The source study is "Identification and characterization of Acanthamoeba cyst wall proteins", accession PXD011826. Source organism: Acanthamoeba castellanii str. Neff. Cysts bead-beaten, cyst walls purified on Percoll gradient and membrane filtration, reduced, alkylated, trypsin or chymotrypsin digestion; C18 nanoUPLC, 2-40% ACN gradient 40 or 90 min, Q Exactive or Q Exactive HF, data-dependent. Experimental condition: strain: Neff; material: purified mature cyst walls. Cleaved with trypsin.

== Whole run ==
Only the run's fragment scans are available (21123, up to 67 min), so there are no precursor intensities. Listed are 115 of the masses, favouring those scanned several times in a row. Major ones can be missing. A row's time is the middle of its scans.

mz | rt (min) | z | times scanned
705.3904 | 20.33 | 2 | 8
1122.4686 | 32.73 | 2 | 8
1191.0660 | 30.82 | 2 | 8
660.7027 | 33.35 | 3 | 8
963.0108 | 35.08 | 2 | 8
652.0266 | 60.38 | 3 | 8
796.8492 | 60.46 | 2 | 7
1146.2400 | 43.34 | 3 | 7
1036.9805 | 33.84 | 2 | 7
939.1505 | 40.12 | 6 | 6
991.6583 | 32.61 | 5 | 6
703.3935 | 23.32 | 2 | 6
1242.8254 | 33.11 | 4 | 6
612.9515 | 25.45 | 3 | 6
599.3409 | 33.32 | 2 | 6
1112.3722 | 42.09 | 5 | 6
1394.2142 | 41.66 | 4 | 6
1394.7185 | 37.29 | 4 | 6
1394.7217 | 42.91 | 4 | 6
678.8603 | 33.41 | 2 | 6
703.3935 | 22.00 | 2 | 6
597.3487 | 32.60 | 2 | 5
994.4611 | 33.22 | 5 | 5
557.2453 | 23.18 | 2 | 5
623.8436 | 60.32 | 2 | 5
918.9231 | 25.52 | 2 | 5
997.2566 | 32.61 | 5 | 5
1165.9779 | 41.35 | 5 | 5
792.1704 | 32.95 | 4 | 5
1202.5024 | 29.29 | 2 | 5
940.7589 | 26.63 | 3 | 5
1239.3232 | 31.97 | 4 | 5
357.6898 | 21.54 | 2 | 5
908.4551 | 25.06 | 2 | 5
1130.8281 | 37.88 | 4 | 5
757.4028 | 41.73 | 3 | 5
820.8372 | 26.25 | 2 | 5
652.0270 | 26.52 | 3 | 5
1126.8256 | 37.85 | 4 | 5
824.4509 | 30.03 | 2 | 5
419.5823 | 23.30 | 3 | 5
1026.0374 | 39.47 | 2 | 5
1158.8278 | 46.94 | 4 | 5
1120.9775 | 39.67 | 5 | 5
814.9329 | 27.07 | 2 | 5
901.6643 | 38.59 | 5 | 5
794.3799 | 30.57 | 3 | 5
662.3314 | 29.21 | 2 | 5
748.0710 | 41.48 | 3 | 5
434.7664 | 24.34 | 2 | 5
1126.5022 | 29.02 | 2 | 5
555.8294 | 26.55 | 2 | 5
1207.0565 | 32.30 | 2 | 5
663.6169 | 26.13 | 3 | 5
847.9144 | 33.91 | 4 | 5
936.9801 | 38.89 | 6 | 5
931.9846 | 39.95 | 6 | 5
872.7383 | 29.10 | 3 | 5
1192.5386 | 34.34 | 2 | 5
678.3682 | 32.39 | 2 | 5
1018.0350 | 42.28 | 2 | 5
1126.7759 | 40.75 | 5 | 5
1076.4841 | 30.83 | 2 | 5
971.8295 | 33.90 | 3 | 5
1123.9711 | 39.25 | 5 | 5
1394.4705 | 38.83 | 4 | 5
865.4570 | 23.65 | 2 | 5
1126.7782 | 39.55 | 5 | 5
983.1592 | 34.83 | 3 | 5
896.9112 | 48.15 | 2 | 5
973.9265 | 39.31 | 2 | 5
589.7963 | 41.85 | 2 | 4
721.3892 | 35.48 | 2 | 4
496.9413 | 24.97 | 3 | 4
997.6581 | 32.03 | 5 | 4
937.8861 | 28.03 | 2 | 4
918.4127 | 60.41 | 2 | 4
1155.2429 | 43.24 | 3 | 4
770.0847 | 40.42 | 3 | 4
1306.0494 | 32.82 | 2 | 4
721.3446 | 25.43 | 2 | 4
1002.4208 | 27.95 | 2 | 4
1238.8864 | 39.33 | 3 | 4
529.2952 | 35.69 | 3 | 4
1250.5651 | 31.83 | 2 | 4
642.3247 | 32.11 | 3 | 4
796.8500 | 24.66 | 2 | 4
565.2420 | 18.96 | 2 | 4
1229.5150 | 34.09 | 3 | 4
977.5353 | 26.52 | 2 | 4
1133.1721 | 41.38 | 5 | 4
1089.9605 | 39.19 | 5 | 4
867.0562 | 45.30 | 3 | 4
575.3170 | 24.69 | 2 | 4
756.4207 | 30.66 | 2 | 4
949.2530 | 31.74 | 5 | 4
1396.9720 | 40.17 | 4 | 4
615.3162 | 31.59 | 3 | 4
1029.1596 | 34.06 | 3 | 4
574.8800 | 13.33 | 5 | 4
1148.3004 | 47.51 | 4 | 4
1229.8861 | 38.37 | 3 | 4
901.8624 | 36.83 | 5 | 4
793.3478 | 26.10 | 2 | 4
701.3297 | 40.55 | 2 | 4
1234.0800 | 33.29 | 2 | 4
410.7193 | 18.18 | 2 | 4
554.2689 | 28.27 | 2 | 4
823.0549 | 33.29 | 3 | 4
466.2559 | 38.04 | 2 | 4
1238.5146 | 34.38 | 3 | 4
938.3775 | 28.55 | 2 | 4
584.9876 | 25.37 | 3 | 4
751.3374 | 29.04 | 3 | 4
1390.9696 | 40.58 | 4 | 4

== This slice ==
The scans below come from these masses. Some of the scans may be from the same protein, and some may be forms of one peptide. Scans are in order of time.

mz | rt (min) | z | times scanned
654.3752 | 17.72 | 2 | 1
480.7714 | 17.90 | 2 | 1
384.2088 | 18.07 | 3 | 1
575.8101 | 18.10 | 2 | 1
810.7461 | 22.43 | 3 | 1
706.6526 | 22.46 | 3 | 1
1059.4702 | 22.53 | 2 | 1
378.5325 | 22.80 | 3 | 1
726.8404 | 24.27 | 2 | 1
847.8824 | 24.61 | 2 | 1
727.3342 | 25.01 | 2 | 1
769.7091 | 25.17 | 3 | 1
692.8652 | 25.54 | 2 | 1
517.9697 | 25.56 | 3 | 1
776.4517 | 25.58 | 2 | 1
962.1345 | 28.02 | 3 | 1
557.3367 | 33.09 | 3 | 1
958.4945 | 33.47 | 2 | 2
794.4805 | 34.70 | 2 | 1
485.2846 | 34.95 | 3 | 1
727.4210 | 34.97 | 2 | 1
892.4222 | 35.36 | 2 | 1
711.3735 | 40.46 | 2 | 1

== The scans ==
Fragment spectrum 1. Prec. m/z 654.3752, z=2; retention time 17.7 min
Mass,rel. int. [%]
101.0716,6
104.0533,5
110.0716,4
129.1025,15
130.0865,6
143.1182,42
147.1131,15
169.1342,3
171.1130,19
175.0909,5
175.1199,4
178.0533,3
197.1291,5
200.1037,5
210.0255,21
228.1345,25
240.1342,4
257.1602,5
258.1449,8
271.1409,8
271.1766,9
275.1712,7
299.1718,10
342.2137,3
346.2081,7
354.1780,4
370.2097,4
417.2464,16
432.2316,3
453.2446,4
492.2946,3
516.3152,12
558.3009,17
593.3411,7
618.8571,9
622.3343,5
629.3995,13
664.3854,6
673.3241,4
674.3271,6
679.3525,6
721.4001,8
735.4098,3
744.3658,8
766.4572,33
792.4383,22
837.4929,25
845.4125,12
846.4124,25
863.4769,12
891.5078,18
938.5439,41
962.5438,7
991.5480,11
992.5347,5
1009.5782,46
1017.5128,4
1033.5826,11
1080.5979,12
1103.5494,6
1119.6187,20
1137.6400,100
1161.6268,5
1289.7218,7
Peak assignments: 147.1131 y1 +K, 275.1712 y2 +Q, 346.2081 y3 +A, 417.2464 y4 +A, 516.3152 y5 +V, 629.3995 y6 +L, 766.4572 y7 +H, 837.4929 y8 +A, 938.5439 y9 +T, 1009.5782 y10 +A, 1137.6400 y12 +GA, 618.8571 y13++ +V, 171.1130 b2 +AV, 228.1345 b3 +G, 299.1718 b4 +A, 370.2097 b5 +A, 679.3525 b8 +TAH, 792.4383 b9 +L, 891.5078 b10 +V, 962.5438 b11 +A, 1033.5826 b12 +A, 129.1025 y1-H2O, 130.0865 y1-NH3, 257.1602 y2-H2O, 258.1449 y2-NH3, 1119.6187 y12-H2O, 453.2446 b6-H2O, 143.1182 a2, 271.1766 a4, 342.2137 a5, 200.1037 int(AQ), 271.1409 int(AAQ), 101.0716 imm. Q, 110.0716 imm. H
Call: AVGAATAHLVAAQK
Confidence: 99%
Other candidates: n/a
Another precursor seems to contribute: MASGITADGPGATR (2+, m/z 652.82): 175.1199 y1, 558.3009 y6, 673.3241 y7, 744.3658 y8, 845.4125 y9

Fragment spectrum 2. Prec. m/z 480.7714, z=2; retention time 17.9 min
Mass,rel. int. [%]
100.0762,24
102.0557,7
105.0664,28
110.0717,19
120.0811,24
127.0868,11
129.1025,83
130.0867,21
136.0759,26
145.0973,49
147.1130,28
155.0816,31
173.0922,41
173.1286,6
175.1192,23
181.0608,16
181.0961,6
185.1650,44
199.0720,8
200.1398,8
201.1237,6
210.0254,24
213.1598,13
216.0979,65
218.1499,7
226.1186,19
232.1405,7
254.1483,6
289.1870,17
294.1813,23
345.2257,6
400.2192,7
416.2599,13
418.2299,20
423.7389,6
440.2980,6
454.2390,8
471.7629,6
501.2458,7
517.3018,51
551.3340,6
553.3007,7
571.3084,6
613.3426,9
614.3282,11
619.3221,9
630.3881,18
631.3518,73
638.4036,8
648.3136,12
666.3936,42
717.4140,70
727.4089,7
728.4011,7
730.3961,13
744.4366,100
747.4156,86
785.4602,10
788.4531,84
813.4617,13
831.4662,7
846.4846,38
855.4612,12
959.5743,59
Peak assignments: 147.1130 y1 +K, 218.1499 y2 +A, 289.1870 y3 +A, 418.2299 y4 +E, 517.3018 y5 +V, 630.3881 y6 +L, 717.4140 y7 +S, 788.4531 y8 +A, 173.0922 b2 +AT, 129.1025 y1-H2O, 130.0867 y1-NH3, 200.1398 y2-H2O, 201.1237 y2-NH3, 400.2192 y4-H2O, 155.0816 b2-H2O, 226.1186 b3-H2O, 145.0973 a2, 471.7629 precursor-H2O++, 102.0557 imm. E
Call: ATASLVEAAK
Confidence: 99%
Other candidates: n/a

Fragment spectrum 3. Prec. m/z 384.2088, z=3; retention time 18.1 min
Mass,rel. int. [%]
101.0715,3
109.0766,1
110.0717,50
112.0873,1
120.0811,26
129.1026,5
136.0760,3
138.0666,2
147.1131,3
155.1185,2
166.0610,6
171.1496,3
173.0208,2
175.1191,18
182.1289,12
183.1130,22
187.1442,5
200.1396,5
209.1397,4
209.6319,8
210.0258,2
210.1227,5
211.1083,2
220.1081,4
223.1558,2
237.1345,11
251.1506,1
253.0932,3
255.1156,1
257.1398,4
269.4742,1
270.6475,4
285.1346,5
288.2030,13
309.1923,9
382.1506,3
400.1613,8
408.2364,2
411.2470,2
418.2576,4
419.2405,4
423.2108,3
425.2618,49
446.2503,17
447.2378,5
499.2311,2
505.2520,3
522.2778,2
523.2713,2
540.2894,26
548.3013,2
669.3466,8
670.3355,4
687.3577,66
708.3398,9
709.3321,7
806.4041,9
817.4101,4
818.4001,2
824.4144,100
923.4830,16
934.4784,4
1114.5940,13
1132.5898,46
Peak assignments: 175.1191 y1 +R, 288.2030 y2 +I, 425.2618 y3 +H, 540.2894 y4 +D, 270.6475 y4++, 687.3577 y5 +F, 824.4144 y6 +H, 923.4830 y7 +V, 408.2364 y3-NH3, 522.2778 y4-H2O, 669.3466 y5-H2O, 670.3355 y5-NH3, 806.4041 y6-H2O, 210.1227 b2-H2O, 211.1083 b2-NH3, 309.1923 b3-H2O, 446.2503 b4-H2O, 447.2378 b4-NH3, 708.3398 b6-H2O, 709.3321 b6-NH3, 423.2108 b7-H2O++, 101.0715 a1, 200.1396 a2, 209.1397 int(VH-CO), 223.1558 int(HI-CO), 237.1345 int(VH), 251.1506 int(HI), 253.0932 int(DH), 257.1398 int(HF-CO), 285.1346 int(HF), 400.1613 int(HFD), 499.2311 int(VHFD), 110.0717 imm. H, 112.0873 imm. R-NH3, 120.0811 imm. F
Call: QVVHFDHIR
Confidence: 99%
Other candidates: n/a

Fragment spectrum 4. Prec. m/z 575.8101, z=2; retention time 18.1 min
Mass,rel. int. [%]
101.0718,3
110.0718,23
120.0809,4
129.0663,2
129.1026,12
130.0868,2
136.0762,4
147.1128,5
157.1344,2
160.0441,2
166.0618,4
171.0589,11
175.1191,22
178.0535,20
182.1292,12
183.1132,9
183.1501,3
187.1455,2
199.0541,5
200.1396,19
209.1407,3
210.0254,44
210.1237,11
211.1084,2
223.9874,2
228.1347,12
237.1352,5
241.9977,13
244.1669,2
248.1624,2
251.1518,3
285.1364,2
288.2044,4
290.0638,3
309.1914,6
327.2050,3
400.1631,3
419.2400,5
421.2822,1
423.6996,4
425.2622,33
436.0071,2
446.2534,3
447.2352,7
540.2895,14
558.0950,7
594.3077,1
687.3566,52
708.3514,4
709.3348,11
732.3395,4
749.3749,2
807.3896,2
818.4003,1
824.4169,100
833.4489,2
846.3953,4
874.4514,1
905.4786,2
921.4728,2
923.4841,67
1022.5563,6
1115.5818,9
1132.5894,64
The same neutral mass as scan 3, at another charge and at about the same time. Shared peaks include that scan's y1, y2, y3, y4, y5, y6 and y7.
Peak assignments: 175.1191 y1 +R, 288.2044 y2 +I, 425.2622 y3 +H, 540.2895 y4 +D, 687.3566 y5 +F, 824.4169 y6 +H, 923.4841 y7 +V, 1022.5563 y8 +V, 228.1347 b2 +QV, 327.2050 b3 +V, 807.3896 y6-NH3, 905.4786 y7-H2O, 210.1237 b2-H2O, 211.1084 b2-NH3, 309.1914 b3-H2O, 446.2534 b4-H2O, 447.2352 b4-NH3, 594.3077 b5-NH3, 708.3514 b6-H2O, 709.3348 b6-NH3, 846.3953 b7-NH3, 423.6996 b7-NH3++, 101.0718 a1, 200.1396 a2, 209.1407 int(VH-CO), 237.1352 int(VH), 251.1518 int(HI), 285.1364 int(HF), 400.1631 int(HFD), 110.0718 imm. H, 120.0809 imm. F
Call: QVVHFDHIR
Confidence: 99%
Other candidates: n/a

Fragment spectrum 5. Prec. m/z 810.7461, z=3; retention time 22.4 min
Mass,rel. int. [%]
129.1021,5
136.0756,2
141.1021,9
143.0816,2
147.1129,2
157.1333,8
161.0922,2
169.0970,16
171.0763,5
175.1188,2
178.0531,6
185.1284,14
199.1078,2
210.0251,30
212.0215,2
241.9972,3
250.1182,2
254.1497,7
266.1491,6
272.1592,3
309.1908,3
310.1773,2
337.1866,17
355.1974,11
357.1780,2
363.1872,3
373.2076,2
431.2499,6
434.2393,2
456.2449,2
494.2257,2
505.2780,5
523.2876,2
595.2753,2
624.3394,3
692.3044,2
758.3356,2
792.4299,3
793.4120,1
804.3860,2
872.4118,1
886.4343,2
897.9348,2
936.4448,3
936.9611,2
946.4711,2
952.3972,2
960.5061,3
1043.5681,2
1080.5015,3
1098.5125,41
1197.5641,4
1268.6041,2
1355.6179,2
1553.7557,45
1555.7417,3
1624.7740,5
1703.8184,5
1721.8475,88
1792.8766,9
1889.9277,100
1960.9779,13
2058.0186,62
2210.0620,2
Peak assignments: 147.1129 y1 +K, 363.1872 y3 +TD, 494.2257 y4 +M, 595.2753 y5 +T, 758.3356 y6 +Y, 886.4343 y7 +K, 1098.5125 y9 +PD, 1268.6041 y11 +AV, 1553.7557 y14 +PTS, 1624.7740 y15 +A, 1721.8475 y16 +P, 1792.8766 y17 +A, 1889.9277 y18 +P, 1960.9779 y19 +A, 2058.0186 y20 +P, 185.1284 b2 +LA, 272.1592 b3 +S, 373.2076 b4 +T, 129.1021 y1-H2O, 1080.5015 y9-H2O, 804.3860 y15-NH3++, 1703.8184 y16-H2O, 936.9611 y18-NH3++, 254.1497 b3-H2O, 355.1974 b4-H2O, 523.2876 b6-H2O, 157.1333 a2, 141.1021 int(PA-CO), 169.0970 int(PA), 199.1078 int(TP), 266.1491 int(PAP), 337.1866 int(PAPA), 357.1780 int(ASTP), 434.2393 int(PAPAP), 456.2449 int(PTSAV), 505.2780 int(PAPAPA), 136.0756 imm. Y
Call: LASTPAPAPAPTSAVPDKYTMTDK
Confidence: 99%
Other candidates: n/a

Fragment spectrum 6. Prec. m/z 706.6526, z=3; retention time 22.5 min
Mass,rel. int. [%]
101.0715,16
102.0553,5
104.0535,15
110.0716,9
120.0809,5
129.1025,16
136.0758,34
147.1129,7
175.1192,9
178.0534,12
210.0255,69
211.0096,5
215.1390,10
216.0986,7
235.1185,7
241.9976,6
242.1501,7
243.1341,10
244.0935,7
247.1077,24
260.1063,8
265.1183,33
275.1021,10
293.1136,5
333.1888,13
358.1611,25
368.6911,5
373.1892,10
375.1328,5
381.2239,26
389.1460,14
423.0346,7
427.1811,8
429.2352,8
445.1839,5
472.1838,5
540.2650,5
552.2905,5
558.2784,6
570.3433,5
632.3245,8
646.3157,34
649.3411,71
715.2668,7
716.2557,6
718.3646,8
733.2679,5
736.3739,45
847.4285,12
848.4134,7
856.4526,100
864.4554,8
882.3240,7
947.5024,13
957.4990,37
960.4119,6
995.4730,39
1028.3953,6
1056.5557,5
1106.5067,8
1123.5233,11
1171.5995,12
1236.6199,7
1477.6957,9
Peak assignments: 147.1129 y1 +K, 381.2239 y3 +PH, 552.2905 y5 +GN, 649.3411 y6 +P, 736.3739 y7 +S, 368.6911 y7++, 995.4730 y9 +MQ, 1123.5233 y10 +Q, 1236.6199 y11 +L, 293.1136 b2 +EY, 882.3240 b7, 129.1025 y1-H2O, 718.3646 y7-H2O, 1106.5067 y10-NH3, 1477.6957 y13-H2O, 275.1021 b2-H2O, 389.1460 b3-H2O, 102.0553 a1, 265.1183 a2, 216.0986 int(NT), 235.1185 int(PH), 242.1501 int(LQ), 244.0935 int(DQ), 260.1063 int(QM), 373.1892 int(QML), 375.1328 int(DQM), 101.0715 imm. Q, 104.0535 imm. M, 110.0716 imm. H, 136.0758 imm. Y
Call: EYNTDQMLQMQSPGNPHK
Confidence: 99%
Other candidates: n/a

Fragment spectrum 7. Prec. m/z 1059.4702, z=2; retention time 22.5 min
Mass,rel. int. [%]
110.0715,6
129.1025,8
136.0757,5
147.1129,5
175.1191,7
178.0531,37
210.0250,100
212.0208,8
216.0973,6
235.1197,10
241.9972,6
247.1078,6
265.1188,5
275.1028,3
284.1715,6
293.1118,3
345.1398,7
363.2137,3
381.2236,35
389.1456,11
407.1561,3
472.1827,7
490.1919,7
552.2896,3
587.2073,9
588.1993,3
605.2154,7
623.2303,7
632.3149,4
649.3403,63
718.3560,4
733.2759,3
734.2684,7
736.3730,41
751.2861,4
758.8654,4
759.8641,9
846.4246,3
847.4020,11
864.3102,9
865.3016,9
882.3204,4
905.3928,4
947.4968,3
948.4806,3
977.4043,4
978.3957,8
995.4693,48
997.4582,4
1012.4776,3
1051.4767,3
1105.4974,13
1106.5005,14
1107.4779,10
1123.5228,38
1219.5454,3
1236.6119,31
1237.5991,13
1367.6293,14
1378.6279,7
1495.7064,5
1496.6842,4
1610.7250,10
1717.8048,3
The same neutral mass as scan 6, at another charge and at about the same time. Shared peaks include that scan's y1, y3, y5, y6, y7, y9, y10 and y11.
Peak assignments: 147.1129 y1 +K, 284.1715 y2 +H, 381.2236 y3 +P, 552.2896 y5 +GN, 649.3403 y6 +P, 736.3730 y7 +S, 995.4693 y9 +MQ, 1123.5228 y10 +Q, 1236.6119 y11 +L, 1495.7064 y13 +QM, 1610.7250 y14 +D, 293.1118 b2 +EY, 407.1561 b3 +N, 623.2303 b5 +TD, 751.2861 b6 +Q, 882.3204 b7 +M, 129.1025 y1-H2O, 363.2137 y3-H2O, 632.3149 y6-NH3, 718.3560 y7-H2O, 846.4246 y8-H2O, 847.4020 y8-NH3, 1106.5005 y10-NH3, 275.1028 b2-H2O, 389.1456 b3-H2O, 490.1919 b4-H2O, 605.2154 b5-H2O, 733.2759 b6-H2O, 734.2684 b6-NH3, 864.3102 b7-H2O, 865.3016 b7-NH3, 977.4043 b8-H2O, 978.3957 b8-NH3, 265.1188 a2, 216.0973 int(NT), 235.1197 int(PH), 345.1398 int(TDQ), 110.0715 imm. H, 136.0757 imm. Y
Call: EYNTDQMLQMQSPGNPHK
Confidence: 99%
Other candidates: n/a

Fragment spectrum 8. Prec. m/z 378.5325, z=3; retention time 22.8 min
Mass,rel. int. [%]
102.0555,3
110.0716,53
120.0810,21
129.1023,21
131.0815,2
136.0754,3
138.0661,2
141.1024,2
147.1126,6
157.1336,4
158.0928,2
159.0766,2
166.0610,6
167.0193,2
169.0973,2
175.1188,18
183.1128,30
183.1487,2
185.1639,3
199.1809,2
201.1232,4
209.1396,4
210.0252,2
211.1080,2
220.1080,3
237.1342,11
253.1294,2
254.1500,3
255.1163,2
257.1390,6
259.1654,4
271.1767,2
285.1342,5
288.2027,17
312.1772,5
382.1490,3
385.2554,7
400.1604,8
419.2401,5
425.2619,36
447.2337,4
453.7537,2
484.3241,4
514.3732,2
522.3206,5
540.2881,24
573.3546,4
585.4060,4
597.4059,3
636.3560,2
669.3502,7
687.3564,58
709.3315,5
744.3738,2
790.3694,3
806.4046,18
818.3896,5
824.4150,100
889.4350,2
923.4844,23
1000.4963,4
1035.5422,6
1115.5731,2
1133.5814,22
Compared with scan 3, the neutral mass is about 17.03 Da lighter. The peaks in common include scan 3's y1, y2, y3, y4, y5, y6 and y7.
Peak assignments: 175.1188 y1 +R, 288.2027 y2 +I, 425.2619 y3 +H, 540.2881 y4 +D, 687.3564 y5 +F, 824.4150 y6 +H, 923.4844 y7 +V, 211.1080 b2 +(pyro)-QV, 447.2337 b4 +VH, 709.3315 b6 +FD, 158.0928 y1-NH3, 271.1767 y2-NH3, 669.3502 y5-H2O, 806.4046 y6-H2O, 183.1128 a2, 419.2401 a4, 1133.5814 precursor, 209.1396 int(VH-CO), 237.1342 int(VH), 257.1390 int(HF-CO), 285.1342 int(HF), 400.1604 int(HFD), 110.0716 imm. H, 120.0810 imm. F
Call: (pyro)-QVVHFDHIR
Confidence: 99%
Other candidates: n/a

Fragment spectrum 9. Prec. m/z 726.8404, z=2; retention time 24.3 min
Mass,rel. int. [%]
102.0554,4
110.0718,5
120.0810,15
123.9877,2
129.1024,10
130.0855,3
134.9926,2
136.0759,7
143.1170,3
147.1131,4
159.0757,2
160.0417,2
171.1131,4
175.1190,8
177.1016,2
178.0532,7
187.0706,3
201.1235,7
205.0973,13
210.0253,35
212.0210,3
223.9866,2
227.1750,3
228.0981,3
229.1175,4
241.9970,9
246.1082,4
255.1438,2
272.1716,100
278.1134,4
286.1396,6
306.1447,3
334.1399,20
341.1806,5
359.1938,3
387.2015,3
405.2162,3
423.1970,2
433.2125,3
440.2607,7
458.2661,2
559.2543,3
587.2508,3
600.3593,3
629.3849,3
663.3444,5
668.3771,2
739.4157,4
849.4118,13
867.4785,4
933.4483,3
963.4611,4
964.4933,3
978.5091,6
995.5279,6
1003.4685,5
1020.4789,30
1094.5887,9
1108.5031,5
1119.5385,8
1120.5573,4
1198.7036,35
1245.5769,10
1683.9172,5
Peak assignments: 175.1190 y1 +R, 272.1716 y2 +P, 387.2015 y3 +D, 663.3444 y5 +YL, 849.4118 y7 +GE, 963.4611 y8 +N, 1020.4789 y9 +G, 1119.5385 y10 +V, 205.0973 b2 +FG, 334.1399 b3 +E, 433.2125 b4 +V, 255.1438 y2-NH3, 587.2508 b6-NH3, 177.1016 a2, 306.1447 a3, 405.2162 a4, 159.0757 int(GE-CO), 187.0706 int(GE), 201.1235 int(EV-CO), 229.1175 int(EV), 286.1396 int(GEV), 102.0554 imm. E, 120.0810 imm. F, 136.0759 imm. Y
Call: FGEVGNGEYLDPR
Confidence: 99%
Other candidates: n/a

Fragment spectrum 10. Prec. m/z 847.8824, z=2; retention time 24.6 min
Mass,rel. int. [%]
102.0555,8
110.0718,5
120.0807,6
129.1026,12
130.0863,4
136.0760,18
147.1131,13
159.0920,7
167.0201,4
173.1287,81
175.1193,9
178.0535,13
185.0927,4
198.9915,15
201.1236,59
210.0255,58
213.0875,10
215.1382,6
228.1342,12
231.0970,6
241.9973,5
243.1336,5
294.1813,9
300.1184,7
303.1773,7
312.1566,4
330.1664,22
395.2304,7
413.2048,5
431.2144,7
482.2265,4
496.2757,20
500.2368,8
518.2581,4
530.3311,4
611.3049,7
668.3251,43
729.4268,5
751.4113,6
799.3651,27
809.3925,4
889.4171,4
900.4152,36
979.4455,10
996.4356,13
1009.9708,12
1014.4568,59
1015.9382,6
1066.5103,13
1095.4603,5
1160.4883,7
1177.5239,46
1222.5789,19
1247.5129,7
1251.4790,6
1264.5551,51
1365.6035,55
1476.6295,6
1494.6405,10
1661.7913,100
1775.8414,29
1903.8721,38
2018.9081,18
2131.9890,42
Peak assignments: 147.1131 y1 +K, 294.1813 y2 +F, 395.2304 y3 +T, 496.2757 y4 +T, 611.3049 y5 +D, 668.3251 y6 +G, 799.3651 y7 +M, 900.4152 y8 +T, 1014.4568 y9 +N, 1177.5239 y10 +Y, 1264.5551 y11 +S, 1365.6035 y12 +T, 1494.6405 y13 +E, 201.1236 b2 +SL, 330.1664 b3 +E, 431.2144 b4 +T, 129.1026 y1-H2O, 130.0863 y1-NH3, 1160.4883 y10-NH3, 1476.6295 y13-H2O, 312.1566 b3-H2O, 413.2048 b4-H2O, 500.2368 b5-H2O, 173.1287 a2, 213.0875 int(ET-H2O), 215.1382 int(LE-CO), 231.0970 int(ET), 243.1336 int(LE), 102.0555 imm. E, 120.0807 imm. F, 136.0760 imm. Y
Call: SLETSYNTMGDTTFK
Confidence: 99%
Other candidates: n/a

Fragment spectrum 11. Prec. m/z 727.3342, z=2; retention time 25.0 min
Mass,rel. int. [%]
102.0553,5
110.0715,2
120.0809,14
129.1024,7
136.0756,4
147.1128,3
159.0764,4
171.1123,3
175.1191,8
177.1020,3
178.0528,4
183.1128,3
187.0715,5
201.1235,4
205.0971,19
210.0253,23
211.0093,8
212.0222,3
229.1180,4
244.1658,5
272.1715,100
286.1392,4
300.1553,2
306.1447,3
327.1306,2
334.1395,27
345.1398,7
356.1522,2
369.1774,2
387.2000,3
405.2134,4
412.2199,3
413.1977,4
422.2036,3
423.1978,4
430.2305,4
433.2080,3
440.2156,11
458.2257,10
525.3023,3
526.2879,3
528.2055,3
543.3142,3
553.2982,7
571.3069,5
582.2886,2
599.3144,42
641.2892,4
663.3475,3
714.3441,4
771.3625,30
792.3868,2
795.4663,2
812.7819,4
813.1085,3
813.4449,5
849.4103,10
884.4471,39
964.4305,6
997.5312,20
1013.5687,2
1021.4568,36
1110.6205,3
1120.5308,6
Against scan 9, this peptide measures about 0.99 Da heavier. Recurring here: that scan's b2, b3, b4, y1, y2, y3, y5 and y7. Shifted by that mass: that scan's y8 to 964.4305, y9 to 1021.4568, y10 to 1120.5308.
Peak assignments: 175.1191 y1 +R, 272.1715 y2 +P, 387.2000 y3 +D, 663.3475 y5 +YL, 792.3868 y6 +E, 849.4103 y7 +G, 964.4305 y8 +N(deam), 1021.4568 y9 +G, 1120.5308 y10 +V, 205.0971 b2 +FG, 334.1395 b3 +E, 433.2080 b4 +V, 177.1020 a2, 306.1447 a3, 405.2134 a4, 159.0764 int(GE-CO), 187.0715 int(GE), 201.1235 int(EV-CO), 229.1180 int(EV), 286.1392 int(GEV), 102.0553 imm. E, 120.0809 imm. F, 136.0756 imm. Y
Call: FGEVGN(deam)GEYLDPR
Confidence: 99%
Other candidates: n/a

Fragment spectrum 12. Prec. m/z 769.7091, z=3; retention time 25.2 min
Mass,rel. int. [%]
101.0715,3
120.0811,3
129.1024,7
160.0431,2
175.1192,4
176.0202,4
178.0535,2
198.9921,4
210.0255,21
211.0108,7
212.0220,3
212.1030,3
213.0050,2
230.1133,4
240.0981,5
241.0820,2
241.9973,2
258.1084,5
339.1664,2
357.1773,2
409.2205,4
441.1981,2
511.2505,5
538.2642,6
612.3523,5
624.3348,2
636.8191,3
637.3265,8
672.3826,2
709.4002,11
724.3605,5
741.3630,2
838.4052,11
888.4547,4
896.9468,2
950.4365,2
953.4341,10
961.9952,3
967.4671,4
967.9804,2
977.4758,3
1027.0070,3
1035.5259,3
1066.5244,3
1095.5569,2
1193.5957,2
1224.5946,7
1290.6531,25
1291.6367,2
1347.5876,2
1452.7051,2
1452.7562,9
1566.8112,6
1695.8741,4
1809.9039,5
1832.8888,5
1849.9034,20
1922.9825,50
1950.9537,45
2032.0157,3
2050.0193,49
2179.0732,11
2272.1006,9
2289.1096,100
Peak assignments: 175.1192 y1 +R, 409.2205 y3 +SF, 538.2642 y4 +E, 637.3265 y5 +V, 724.3605 y6 +S, 838.4052 y7 +N, 953.4341 y8 +D, 1066.5244 y9 +L, 1452.7051 y13, 896.9468 y16++ +SRP, 1849.9034 y17 +G, 1950.9537 y18 +T, 2050.0193 y19 +V, 2179.0732 y20 +E, 258.1084 b2 +QE, 357.1773 b3 +V, 1832.8888 y17-NH3, 967.4671 y18-NH3++, 2032.0157 y19-H2O, 240.0981 b2-H2O, 241.0820 b2-NH3, 339.1664 b3-H2O, 441.1981 b4-NH3, 1224.5946 b12-NH3, 101.0715 a1, 230.1133 a2, 120.0811 imm. F
Call: QEVTGSRPISGELDNSVESFR
Confidence: 99%
Other candidates: n/a

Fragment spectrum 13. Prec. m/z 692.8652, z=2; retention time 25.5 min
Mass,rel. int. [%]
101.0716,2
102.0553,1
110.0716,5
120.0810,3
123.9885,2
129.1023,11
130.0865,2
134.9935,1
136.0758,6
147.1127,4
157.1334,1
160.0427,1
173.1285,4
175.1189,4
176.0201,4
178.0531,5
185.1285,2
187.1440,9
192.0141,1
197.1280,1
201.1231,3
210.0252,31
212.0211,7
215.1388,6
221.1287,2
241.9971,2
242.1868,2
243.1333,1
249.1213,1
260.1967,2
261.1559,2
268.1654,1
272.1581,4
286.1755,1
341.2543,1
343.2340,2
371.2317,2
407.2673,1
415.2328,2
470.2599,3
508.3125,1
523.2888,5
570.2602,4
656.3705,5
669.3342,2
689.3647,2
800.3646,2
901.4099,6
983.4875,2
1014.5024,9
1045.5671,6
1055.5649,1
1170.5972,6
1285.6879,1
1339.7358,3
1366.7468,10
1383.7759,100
Peak assignments: 147.1127 y1 +K, 261.1559 y2 +N, 570.2602 y5 +HGD, 669.3342 y6 +V, 800.3646 y7 +M, 901.4099 y8 +T, 1014.5024 y9 +L, 1170.5972 y11 +GV, 215.1388 b2 +TL, 272.1581 b3 +G, 371.2317 b4 +V, 129.1023 y1-H2O, 130.0865 y1-NH3, 197.1280 b2-H2O, 187.1440 a2, 343.2340 a4, 110.0716 imm. H
Call: TLGVLTMVHGDNK
Confidence: 99%
Other candidates: n/a

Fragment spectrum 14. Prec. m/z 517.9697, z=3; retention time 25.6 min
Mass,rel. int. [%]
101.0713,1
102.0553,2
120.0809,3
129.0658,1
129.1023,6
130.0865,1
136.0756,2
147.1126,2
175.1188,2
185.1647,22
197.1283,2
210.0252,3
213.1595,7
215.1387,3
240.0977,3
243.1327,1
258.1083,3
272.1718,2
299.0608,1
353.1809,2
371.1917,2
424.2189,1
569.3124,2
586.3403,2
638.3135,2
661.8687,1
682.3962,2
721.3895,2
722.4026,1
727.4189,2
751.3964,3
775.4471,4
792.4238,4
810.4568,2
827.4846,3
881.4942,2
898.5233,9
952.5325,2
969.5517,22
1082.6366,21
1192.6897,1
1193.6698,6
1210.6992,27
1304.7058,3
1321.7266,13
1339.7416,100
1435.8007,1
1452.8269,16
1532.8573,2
Peak assignments: 175.1188 y1 +R, 272.1718 y2 +P, 586.3403 y5 +ASR, 827.4846 y7 +QL, 898.5233 y8 +A, 969.5517 y9 +A, 1082.6366 y10 +L, 1210.6992 y11 +Q, 1339.7416 y12 +E, 1452.8269 y13 +I, 213.1595 b2 +VI, 569.3124 y5-NH3, 682.3962 y6-NH3, 810.4568 y7-NH3, 881.4942 y8-NH3, 952.5325 y9-NH3, 1192.6897 y11-H2O, 1193.6698 y11-NH3, 1321.7266 y12-H2O, 1435.8007 y13-NH3, 185.1647 a2, 215.1387 int(IE-CO), 240.0977 int(EQ-H2O), 243.1327 int(IE), 258.1083 int(EQ), 353.1809 int(IEQ-H2O), 371.1917 int(IEQ), 101.0713 imm. Q, 102.0553 imm. E
Call: VIEQLAAQLASRPR
Confidence: 99%
Other candidates: n/a

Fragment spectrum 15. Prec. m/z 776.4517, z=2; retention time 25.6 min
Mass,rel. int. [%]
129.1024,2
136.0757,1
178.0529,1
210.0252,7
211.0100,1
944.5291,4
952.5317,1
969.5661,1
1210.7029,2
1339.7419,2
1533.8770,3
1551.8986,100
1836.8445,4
Same neutral mass as scan 14, at another charge and at about the same time. Shared peaks include scan 14's y9, y11 and y12.
Peak assignments: 969.5661 y9, 1210.7029 y11 +QL, 1339.7419 y12 +E, 952.5317 y9-NH3, 1551.8986 precursor
Call: VIEQLAAQLASRPR
Confidence: 60%
Other candidates: something else (confidence 40%)

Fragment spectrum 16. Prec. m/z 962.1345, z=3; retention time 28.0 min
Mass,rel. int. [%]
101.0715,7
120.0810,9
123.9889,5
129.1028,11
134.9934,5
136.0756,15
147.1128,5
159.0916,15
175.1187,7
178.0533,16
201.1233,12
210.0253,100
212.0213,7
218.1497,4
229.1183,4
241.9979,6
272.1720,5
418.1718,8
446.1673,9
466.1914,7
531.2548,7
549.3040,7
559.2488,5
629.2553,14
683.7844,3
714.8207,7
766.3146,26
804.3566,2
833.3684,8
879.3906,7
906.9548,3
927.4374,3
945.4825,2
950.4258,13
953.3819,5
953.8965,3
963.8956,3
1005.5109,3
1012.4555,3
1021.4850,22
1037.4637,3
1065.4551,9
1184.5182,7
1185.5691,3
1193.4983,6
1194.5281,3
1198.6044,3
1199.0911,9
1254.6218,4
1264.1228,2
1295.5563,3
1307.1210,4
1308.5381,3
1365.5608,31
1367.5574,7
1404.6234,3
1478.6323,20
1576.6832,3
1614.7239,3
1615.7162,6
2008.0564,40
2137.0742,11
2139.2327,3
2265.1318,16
Peak assignments: 147.1128 y1 +K, 218.1497 y2 +A, 549.3040 y5 +PAY, 2008.0564 y18, 2137.0742 y19 +E, 2265.1318 y20 +Q, 1198.6044 y21++ +M, 1021.4850 b19++, 129.1028 y1-H2O, 201.1233 y2-NH3, 1254.6218 y22-NH3++, 101.0715 imm. Q, 136.0756 imm. Y
Call: SGQSEMQEPVAIRPTSETIMYPAYAK
Confidence: 90%
Other candidates: n/a

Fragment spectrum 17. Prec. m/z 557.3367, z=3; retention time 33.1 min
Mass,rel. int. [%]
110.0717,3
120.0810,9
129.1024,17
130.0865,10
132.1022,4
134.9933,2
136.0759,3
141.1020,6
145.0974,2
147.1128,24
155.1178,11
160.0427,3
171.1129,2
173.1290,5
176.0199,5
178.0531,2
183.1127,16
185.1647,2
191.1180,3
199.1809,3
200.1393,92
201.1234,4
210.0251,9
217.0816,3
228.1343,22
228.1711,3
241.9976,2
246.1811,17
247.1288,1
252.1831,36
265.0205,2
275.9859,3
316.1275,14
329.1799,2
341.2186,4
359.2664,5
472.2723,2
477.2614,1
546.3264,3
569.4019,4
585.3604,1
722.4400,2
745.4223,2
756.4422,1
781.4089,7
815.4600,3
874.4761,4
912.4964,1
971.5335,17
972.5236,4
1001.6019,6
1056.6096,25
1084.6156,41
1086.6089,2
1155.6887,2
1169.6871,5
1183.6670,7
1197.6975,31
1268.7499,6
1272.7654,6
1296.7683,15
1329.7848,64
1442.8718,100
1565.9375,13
Peak assignments: 147.1128 y1 +K, 246.1811 y2 +V, 359.2664 y3 +L, 569.4019 y5 +PI, 1272.7654 y11, 1329.7848 y12 +G, 1442.8718 y13 +L, 228.1343 b2 +NI, 341.2186 b3 +L, 129.1024 y1-H2O, 130.0865 y1-NH3, 228.1711 y2-H2O, 200.1393 a2, 171.1129 int(LG), 329.1799 int(LGGT), 120.0810 imm. F
Call: NILGGTIFREPILVK
Confidence: 99%
Other candidates: n/a

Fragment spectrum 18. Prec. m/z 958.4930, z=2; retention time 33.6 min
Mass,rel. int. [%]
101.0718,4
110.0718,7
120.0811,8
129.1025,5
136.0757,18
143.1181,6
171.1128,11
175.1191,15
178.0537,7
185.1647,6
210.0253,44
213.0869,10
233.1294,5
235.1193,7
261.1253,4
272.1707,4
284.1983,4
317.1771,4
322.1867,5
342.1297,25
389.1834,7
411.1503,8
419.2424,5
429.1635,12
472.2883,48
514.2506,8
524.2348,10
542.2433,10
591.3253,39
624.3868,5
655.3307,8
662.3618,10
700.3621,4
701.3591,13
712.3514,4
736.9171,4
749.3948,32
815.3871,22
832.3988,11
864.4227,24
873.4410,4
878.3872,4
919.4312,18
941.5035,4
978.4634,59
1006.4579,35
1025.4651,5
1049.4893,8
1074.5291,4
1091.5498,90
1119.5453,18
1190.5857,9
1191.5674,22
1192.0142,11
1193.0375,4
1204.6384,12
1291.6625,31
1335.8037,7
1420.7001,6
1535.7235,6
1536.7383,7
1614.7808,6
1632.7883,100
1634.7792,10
Peak assignments: 175.1191 y1 +R, 322.1867 y2 +F, 591.3253 y5 +PAT, 662.3618 y6 +A, 749.3948 y7 +S, 864.4227 y8 +D, 978.4634 y9 +N, 1091.5498 y10 +L, 1204.6384 y11 +I, 1291.6625 y12 +S, 1420.7001 y13 +E, 1535.7235 y14 +D, 1632.7883 y15 +P, 873.4410 y16++ +L, 171.1128 b2 +GL, 284.1983 b3 +L, 712.3514 b7, 1074.5291 y10-NH3, 1614.7808 y15-H2O, 143.1181 a2, 213.0869 int(PD), 342.1297 int(PDE), 429.1635 int(PDES), 542.2433 int(PDESI), 655.3307 int(PDESIL), 120.0811 imm. F, 1536.7383 y14 M+1
Call: GLLPDESILNDSAPATFR
Confidence: 99%
Other candidates: n/a

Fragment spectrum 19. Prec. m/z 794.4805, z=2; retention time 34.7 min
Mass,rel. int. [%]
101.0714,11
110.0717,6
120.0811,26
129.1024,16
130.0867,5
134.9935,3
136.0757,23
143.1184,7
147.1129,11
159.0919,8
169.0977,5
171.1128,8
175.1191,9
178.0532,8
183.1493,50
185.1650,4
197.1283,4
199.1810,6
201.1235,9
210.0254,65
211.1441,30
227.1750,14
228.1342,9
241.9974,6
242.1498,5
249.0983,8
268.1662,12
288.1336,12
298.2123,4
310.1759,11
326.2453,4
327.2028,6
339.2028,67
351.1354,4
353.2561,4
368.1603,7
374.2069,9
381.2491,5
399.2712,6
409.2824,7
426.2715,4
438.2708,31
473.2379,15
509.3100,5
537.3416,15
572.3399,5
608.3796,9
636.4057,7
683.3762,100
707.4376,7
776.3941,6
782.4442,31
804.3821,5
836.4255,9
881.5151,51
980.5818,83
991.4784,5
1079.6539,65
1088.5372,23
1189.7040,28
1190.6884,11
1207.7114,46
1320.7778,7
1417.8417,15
Peak assignments: 147.1129 y1 +K, 310.1759 y2 +Y, 473.2379 y3 +Y, 683.3762 y5 +PI, 782.4442 y6 +V, 881.5151 y7 +V, 980.5818 y8 +V, 1079.6539 y9 +V, 1207.7114 y10 +Q, 1320.7778 y11 +I, 1417.8417 y12 +P, 171.1128 b2 +VA, 268.1662 b3 +P, 381.2491 b4 +I, 509.3100 b5 +Q, 608.3796 b6 +V, 707.4376 b7 +V, 129.1024 y1-H2O, 130.0867 y1-NH3, 1190.6884 y10-NH3, 143.1184 a2, 353.2561 a4, 169.0977 int(AP), 183.1493 int(PI-CO), 197.1283 int(VP), 211.1441 int(PI), 228.1342 int(QV), 242.1498 int(IQ), 298.2123 int(VVV), 327.2028 int(QVV), 339.2028 int(PIQ), 374.2069 int(PIY), 409.2824 int(VVPI), 426.2715 int(QVVV), 438.2708 int(PIQV), 537.3416 int(PIQVV), 636.4057 int(PIQVVV), 101.0714 imm. Q, 136.0757 imm. Y
Call: VAPIQVVVVPIYYK
Confidence: 99%
Other candidates: n/a

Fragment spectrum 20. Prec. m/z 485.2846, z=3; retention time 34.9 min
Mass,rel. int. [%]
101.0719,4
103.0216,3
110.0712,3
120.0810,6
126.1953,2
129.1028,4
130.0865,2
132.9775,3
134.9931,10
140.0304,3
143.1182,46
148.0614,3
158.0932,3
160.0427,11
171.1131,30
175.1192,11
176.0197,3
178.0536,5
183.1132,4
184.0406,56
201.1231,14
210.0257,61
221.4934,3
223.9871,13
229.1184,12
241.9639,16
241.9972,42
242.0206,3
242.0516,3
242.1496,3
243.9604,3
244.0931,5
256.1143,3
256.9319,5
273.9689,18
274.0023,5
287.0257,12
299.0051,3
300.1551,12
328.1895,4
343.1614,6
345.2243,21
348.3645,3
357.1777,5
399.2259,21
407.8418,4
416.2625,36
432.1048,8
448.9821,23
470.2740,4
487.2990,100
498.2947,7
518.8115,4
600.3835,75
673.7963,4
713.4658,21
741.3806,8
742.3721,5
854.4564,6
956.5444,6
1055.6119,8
Peak assignments: 175.1192 y1 +R, 345.2243 y3 +GI, 416.2625 y4 +A, 487.2990 y5 +A, 600.3835 y6 +L, 713.4658 y7 +L, 956.5444 y9 +DQ, 1055.6119 y10 +V, 171.1131 b2 +AV, 300.1551 b3 +E, 399.2259 b4 +V, 498.2947 b5 +V, 741.3806 b7 +DQ, 854.4564 b8 +L, 158.0932 y1-NH3, 470.2740 y5-NH3, 143.1182 a2, 201.1231 int(VE-CO), 229.1184 int(VE), 242.1496 int(QL), 244.0931 int(DQ), 328.1895 int(VEV), 343.1614 int(VDQ), 357.1777 int(DQL), 101.0719 imm. Q
Call: AVEVVDQLLAAGIR
Confidence: 99%
Other candidates: n/a

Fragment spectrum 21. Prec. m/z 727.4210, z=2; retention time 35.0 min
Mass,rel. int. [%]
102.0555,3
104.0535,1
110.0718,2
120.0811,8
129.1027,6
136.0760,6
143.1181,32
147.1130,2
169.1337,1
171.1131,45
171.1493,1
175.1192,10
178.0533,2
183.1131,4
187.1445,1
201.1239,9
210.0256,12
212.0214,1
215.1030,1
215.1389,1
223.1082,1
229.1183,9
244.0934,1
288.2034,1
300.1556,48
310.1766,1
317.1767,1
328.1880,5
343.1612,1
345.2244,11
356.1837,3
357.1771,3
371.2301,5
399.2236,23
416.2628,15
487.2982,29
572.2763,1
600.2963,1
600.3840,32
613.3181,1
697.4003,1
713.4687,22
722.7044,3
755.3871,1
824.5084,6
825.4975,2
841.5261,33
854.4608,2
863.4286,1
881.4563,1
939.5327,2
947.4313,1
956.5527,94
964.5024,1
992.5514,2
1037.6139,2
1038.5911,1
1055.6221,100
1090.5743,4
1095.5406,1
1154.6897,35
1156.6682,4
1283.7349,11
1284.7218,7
The same neutral mass as scan 20, in a different charge state and at about the same time. Shared peaks include that scan's y1, y3, y4, y5, y6, y7, y9 and y10.
Peak assignments: 175.1192 y1 +R, 288.2034 y2 +I, 345.2244 y3 +G, 416.2628 y4 +A, 487.2982 y5 +A, 600.3840 y6 +L, 713.4687 y7 +L, 841.5261 y8 +Q, 956.5527 y9 +D, 1055.6221 y10 +V, 1154.6897 y11 +V, 1283.7349 y12 +E, 171.1131 b2 +AV, 300.1556 b3 +E, 399.2236 b4 +V, 613.3181 b6 +VD, 854.4608 b8 +QL, 1038.5911 b10 +LA, 939.5327 y9-NH3, 1037.6139 y10-H2O, 143.1181 a2, 371.2301 a4, 201.1239 int(VE-CO), 215.1030 int(VD), 229.1183 int(VE), 244.0934 int(DQ), 310.1766 int(VEV-H2O), 328.1880 int(VEV), 343.1612 int(VDQ), 357.1771 int(DQL), 102.0555 imm. E
Call: AVEVVDQLLAAGIR
Confidence: 99%
Other candidates: n/a

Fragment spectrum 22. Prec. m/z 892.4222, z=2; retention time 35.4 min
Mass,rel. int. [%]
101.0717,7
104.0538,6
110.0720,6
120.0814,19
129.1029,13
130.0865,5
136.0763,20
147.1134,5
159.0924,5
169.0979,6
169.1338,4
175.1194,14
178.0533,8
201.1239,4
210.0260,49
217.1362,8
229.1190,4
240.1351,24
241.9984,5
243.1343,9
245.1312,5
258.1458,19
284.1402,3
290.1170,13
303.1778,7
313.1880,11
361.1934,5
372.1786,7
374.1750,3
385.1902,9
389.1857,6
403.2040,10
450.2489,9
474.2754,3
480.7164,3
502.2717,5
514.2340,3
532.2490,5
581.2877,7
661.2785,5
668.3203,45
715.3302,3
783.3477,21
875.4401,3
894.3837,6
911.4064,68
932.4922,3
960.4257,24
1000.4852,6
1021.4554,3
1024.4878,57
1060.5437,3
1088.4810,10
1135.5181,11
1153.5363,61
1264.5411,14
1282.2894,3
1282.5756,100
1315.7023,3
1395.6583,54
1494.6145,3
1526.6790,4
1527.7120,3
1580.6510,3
Peak assignments: 175.1194 y1 +R, 303.1778 y2 +Q, 450.2489 y3 +F, 581.2877 y4 +M, 668.3203 y5 +S, 783.3477 y6 +D, 911.4064 y7 +Q, 1024.4878 y8 +I, 1153.5363 y9 +E, 1282.5756 y10 +E, 1395.6583 y11 +L, 258.1458 b3 +VSA, 389.1857 b4 +M, 502.2717 b5 +L, 894.3837 y7-NH3, 1135.5181 y9-H2O, 169.0979 b2-H2O, 240.1351 b3-H2O, 361.1934 a4, 474.2754 a5, 217.1362 int(ML-CO), 243.1343 int(LE), 245.1312 int(ML), 290.1170 int(SAM), 372.1786 int(LEE), 374.1750 int(MLE), 403.2040 int(SAML), 101.0717 imm. Q, 104.0538 imm. M, 120.0814 imm. F
Call: VSAMLEEIQDSMFQR
Confidence: 99%
Other candidates: n/a

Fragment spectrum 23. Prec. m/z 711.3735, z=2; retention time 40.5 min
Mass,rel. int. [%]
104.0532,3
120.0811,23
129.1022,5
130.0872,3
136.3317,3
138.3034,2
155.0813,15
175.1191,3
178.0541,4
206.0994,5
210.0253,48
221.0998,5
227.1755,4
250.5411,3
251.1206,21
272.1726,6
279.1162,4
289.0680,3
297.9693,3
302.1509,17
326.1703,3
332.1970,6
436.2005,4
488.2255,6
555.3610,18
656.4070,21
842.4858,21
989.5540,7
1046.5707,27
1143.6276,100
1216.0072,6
Peak assignments: 175.1191 y1 +R, 272.1726 y2 +P, 555.3610 y5 +GLI, 656.4070 y6 +T, 842.4858 y7 +W, 989.5540 y8 +F, 1046.5707 y9 +G, 1143.6276 y10 +P, 279.1162 b2 +MF, 251.1206 a2, 155.0813 int(PG), 227.1755 int(LI), 302.1509 int(FPG), 488.2255 int(PGFW), 104.0532 imm. M, 120.0811 imm. F
Call: MFPGFWTGLIPR
Confidence: 99%
Other candidates: n/a

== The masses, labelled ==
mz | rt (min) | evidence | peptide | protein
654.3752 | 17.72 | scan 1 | AVGAATAHLVAAQK | I/LWEQ domain containing protein (L8HEA2)
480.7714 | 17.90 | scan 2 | ATASLVEAAK | I/LWEQ domain containing protein (L8HEA2)
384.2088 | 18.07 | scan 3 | QVVHFDHIR | F-actin-capping protein subunit alpha (L8H1E5)
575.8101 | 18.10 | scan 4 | QVVHFDHIR | F-actin-capping protein subunit alpha (L8H1E5)
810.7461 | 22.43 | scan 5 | LASTPAPAPAPTSAVPDKYTMTDK | I/LWEQ domain containing protein (L8HEA2)
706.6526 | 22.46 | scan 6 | EYNTDQMLQMQSPGNPHK | F-actin-capping protein subunit alpha (L8H1E5)
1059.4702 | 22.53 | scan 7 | EYNTDQMLQMQSPGNPHK | F-actin-capping protein subunit alpha (L8H1E5)
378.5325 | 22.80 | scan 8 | (pyro)-QVVHFDHIR | F-actin-capping protein subunit alpha (L8H1E5)
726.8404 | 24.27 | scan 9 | FGEVGNGEYLDPR | F-actin-capping protein subunit alpha (L8H1E5)
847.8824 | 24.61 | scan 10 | SLETSYNTMGDTTFK | F-actin-capping protein subunit alpha (L8H1E5)
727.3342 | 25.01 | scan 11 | FGEVGN(deam)GEYLDPR | F-actin-capping protein subunit alpha (L8H1E5)
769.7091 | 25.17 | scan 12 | QEVTGSRPISGELDNSVESFR | F-actin-capping protein subunit alpha (L8H1E5)
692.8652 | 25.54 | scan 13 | TLGVLTMVHGDNK | proline--tRNA ligase (L8H076)
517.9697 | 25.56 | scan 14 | VIEQLAAQLASRPR | I/LWEQ domain containing protein (L8HEA2)
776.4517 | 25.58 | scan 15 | VIEQLAAQLASRPR (uncertain) | I/LWEQ domain containing protein (L8HEA2), if the peptide is right
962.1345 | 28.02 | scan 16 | SGQSEMQEPVAIRPTSETIMYPAYAK | proline--tRNA ligase (L8H076)
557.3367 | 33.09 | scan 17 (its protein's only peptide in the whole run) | NILGGTIFREPILVK | Isocitrate dehydrogenase [NADP] (L8GTE1) (rests on one peptide)
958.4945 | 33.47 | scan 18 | GLLPDESILNDSAPATFR | F-actin-capping protein subunit alpha (L8H1E5)
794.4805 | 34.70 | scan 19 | VAPIQVVVVPIYYK | proline--tRNA ligase (L8H076)
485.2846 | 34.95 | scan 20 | AVEVVDQLLAAGIR | proline--tRNA ligase (L8H076)
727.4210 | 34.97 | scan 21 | AVEVVDQLLAAGIR | proline--tRNA ligase (L8H076)
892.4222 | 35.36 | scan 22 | VSAMLEEIQDSMFQR | proline--tRNA ligase (L8H076)
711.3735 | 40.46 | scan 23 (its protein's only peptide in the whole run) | MFPGFWTGLIPR | Cytochrome b-c1 complex subunit 8 (L8GXE4) (rests on one peptide)

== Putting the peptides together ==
- Scans 1, 2, 5 and 14: 4 peptides of I/LWEQ domain containing protein (ACA1_148480, L8HEA2). These scans cover residues 439-452, 562-575 and 598-631 of its 666 residues. Scan 15 may belong here too.
- Scans 3, 4, 6, 7, 8, 9, 10, 11, 12 and 18: 6 peptides of F-actin-capping protein subunit alpha (ACA1_265330, L8H1E5). These scans cover residues 34-69, 75-87, 90-119 and 227-241 of its 280 residues.
- Scans 13, 16, 19, 20, 21 and 22: 5 peptides of proline--tRNA ligase (ACA1_066120, L8H076). These scans cover residues 203-228, 375-387, 395-408, 419-432 and 500-514 of its 693 residues.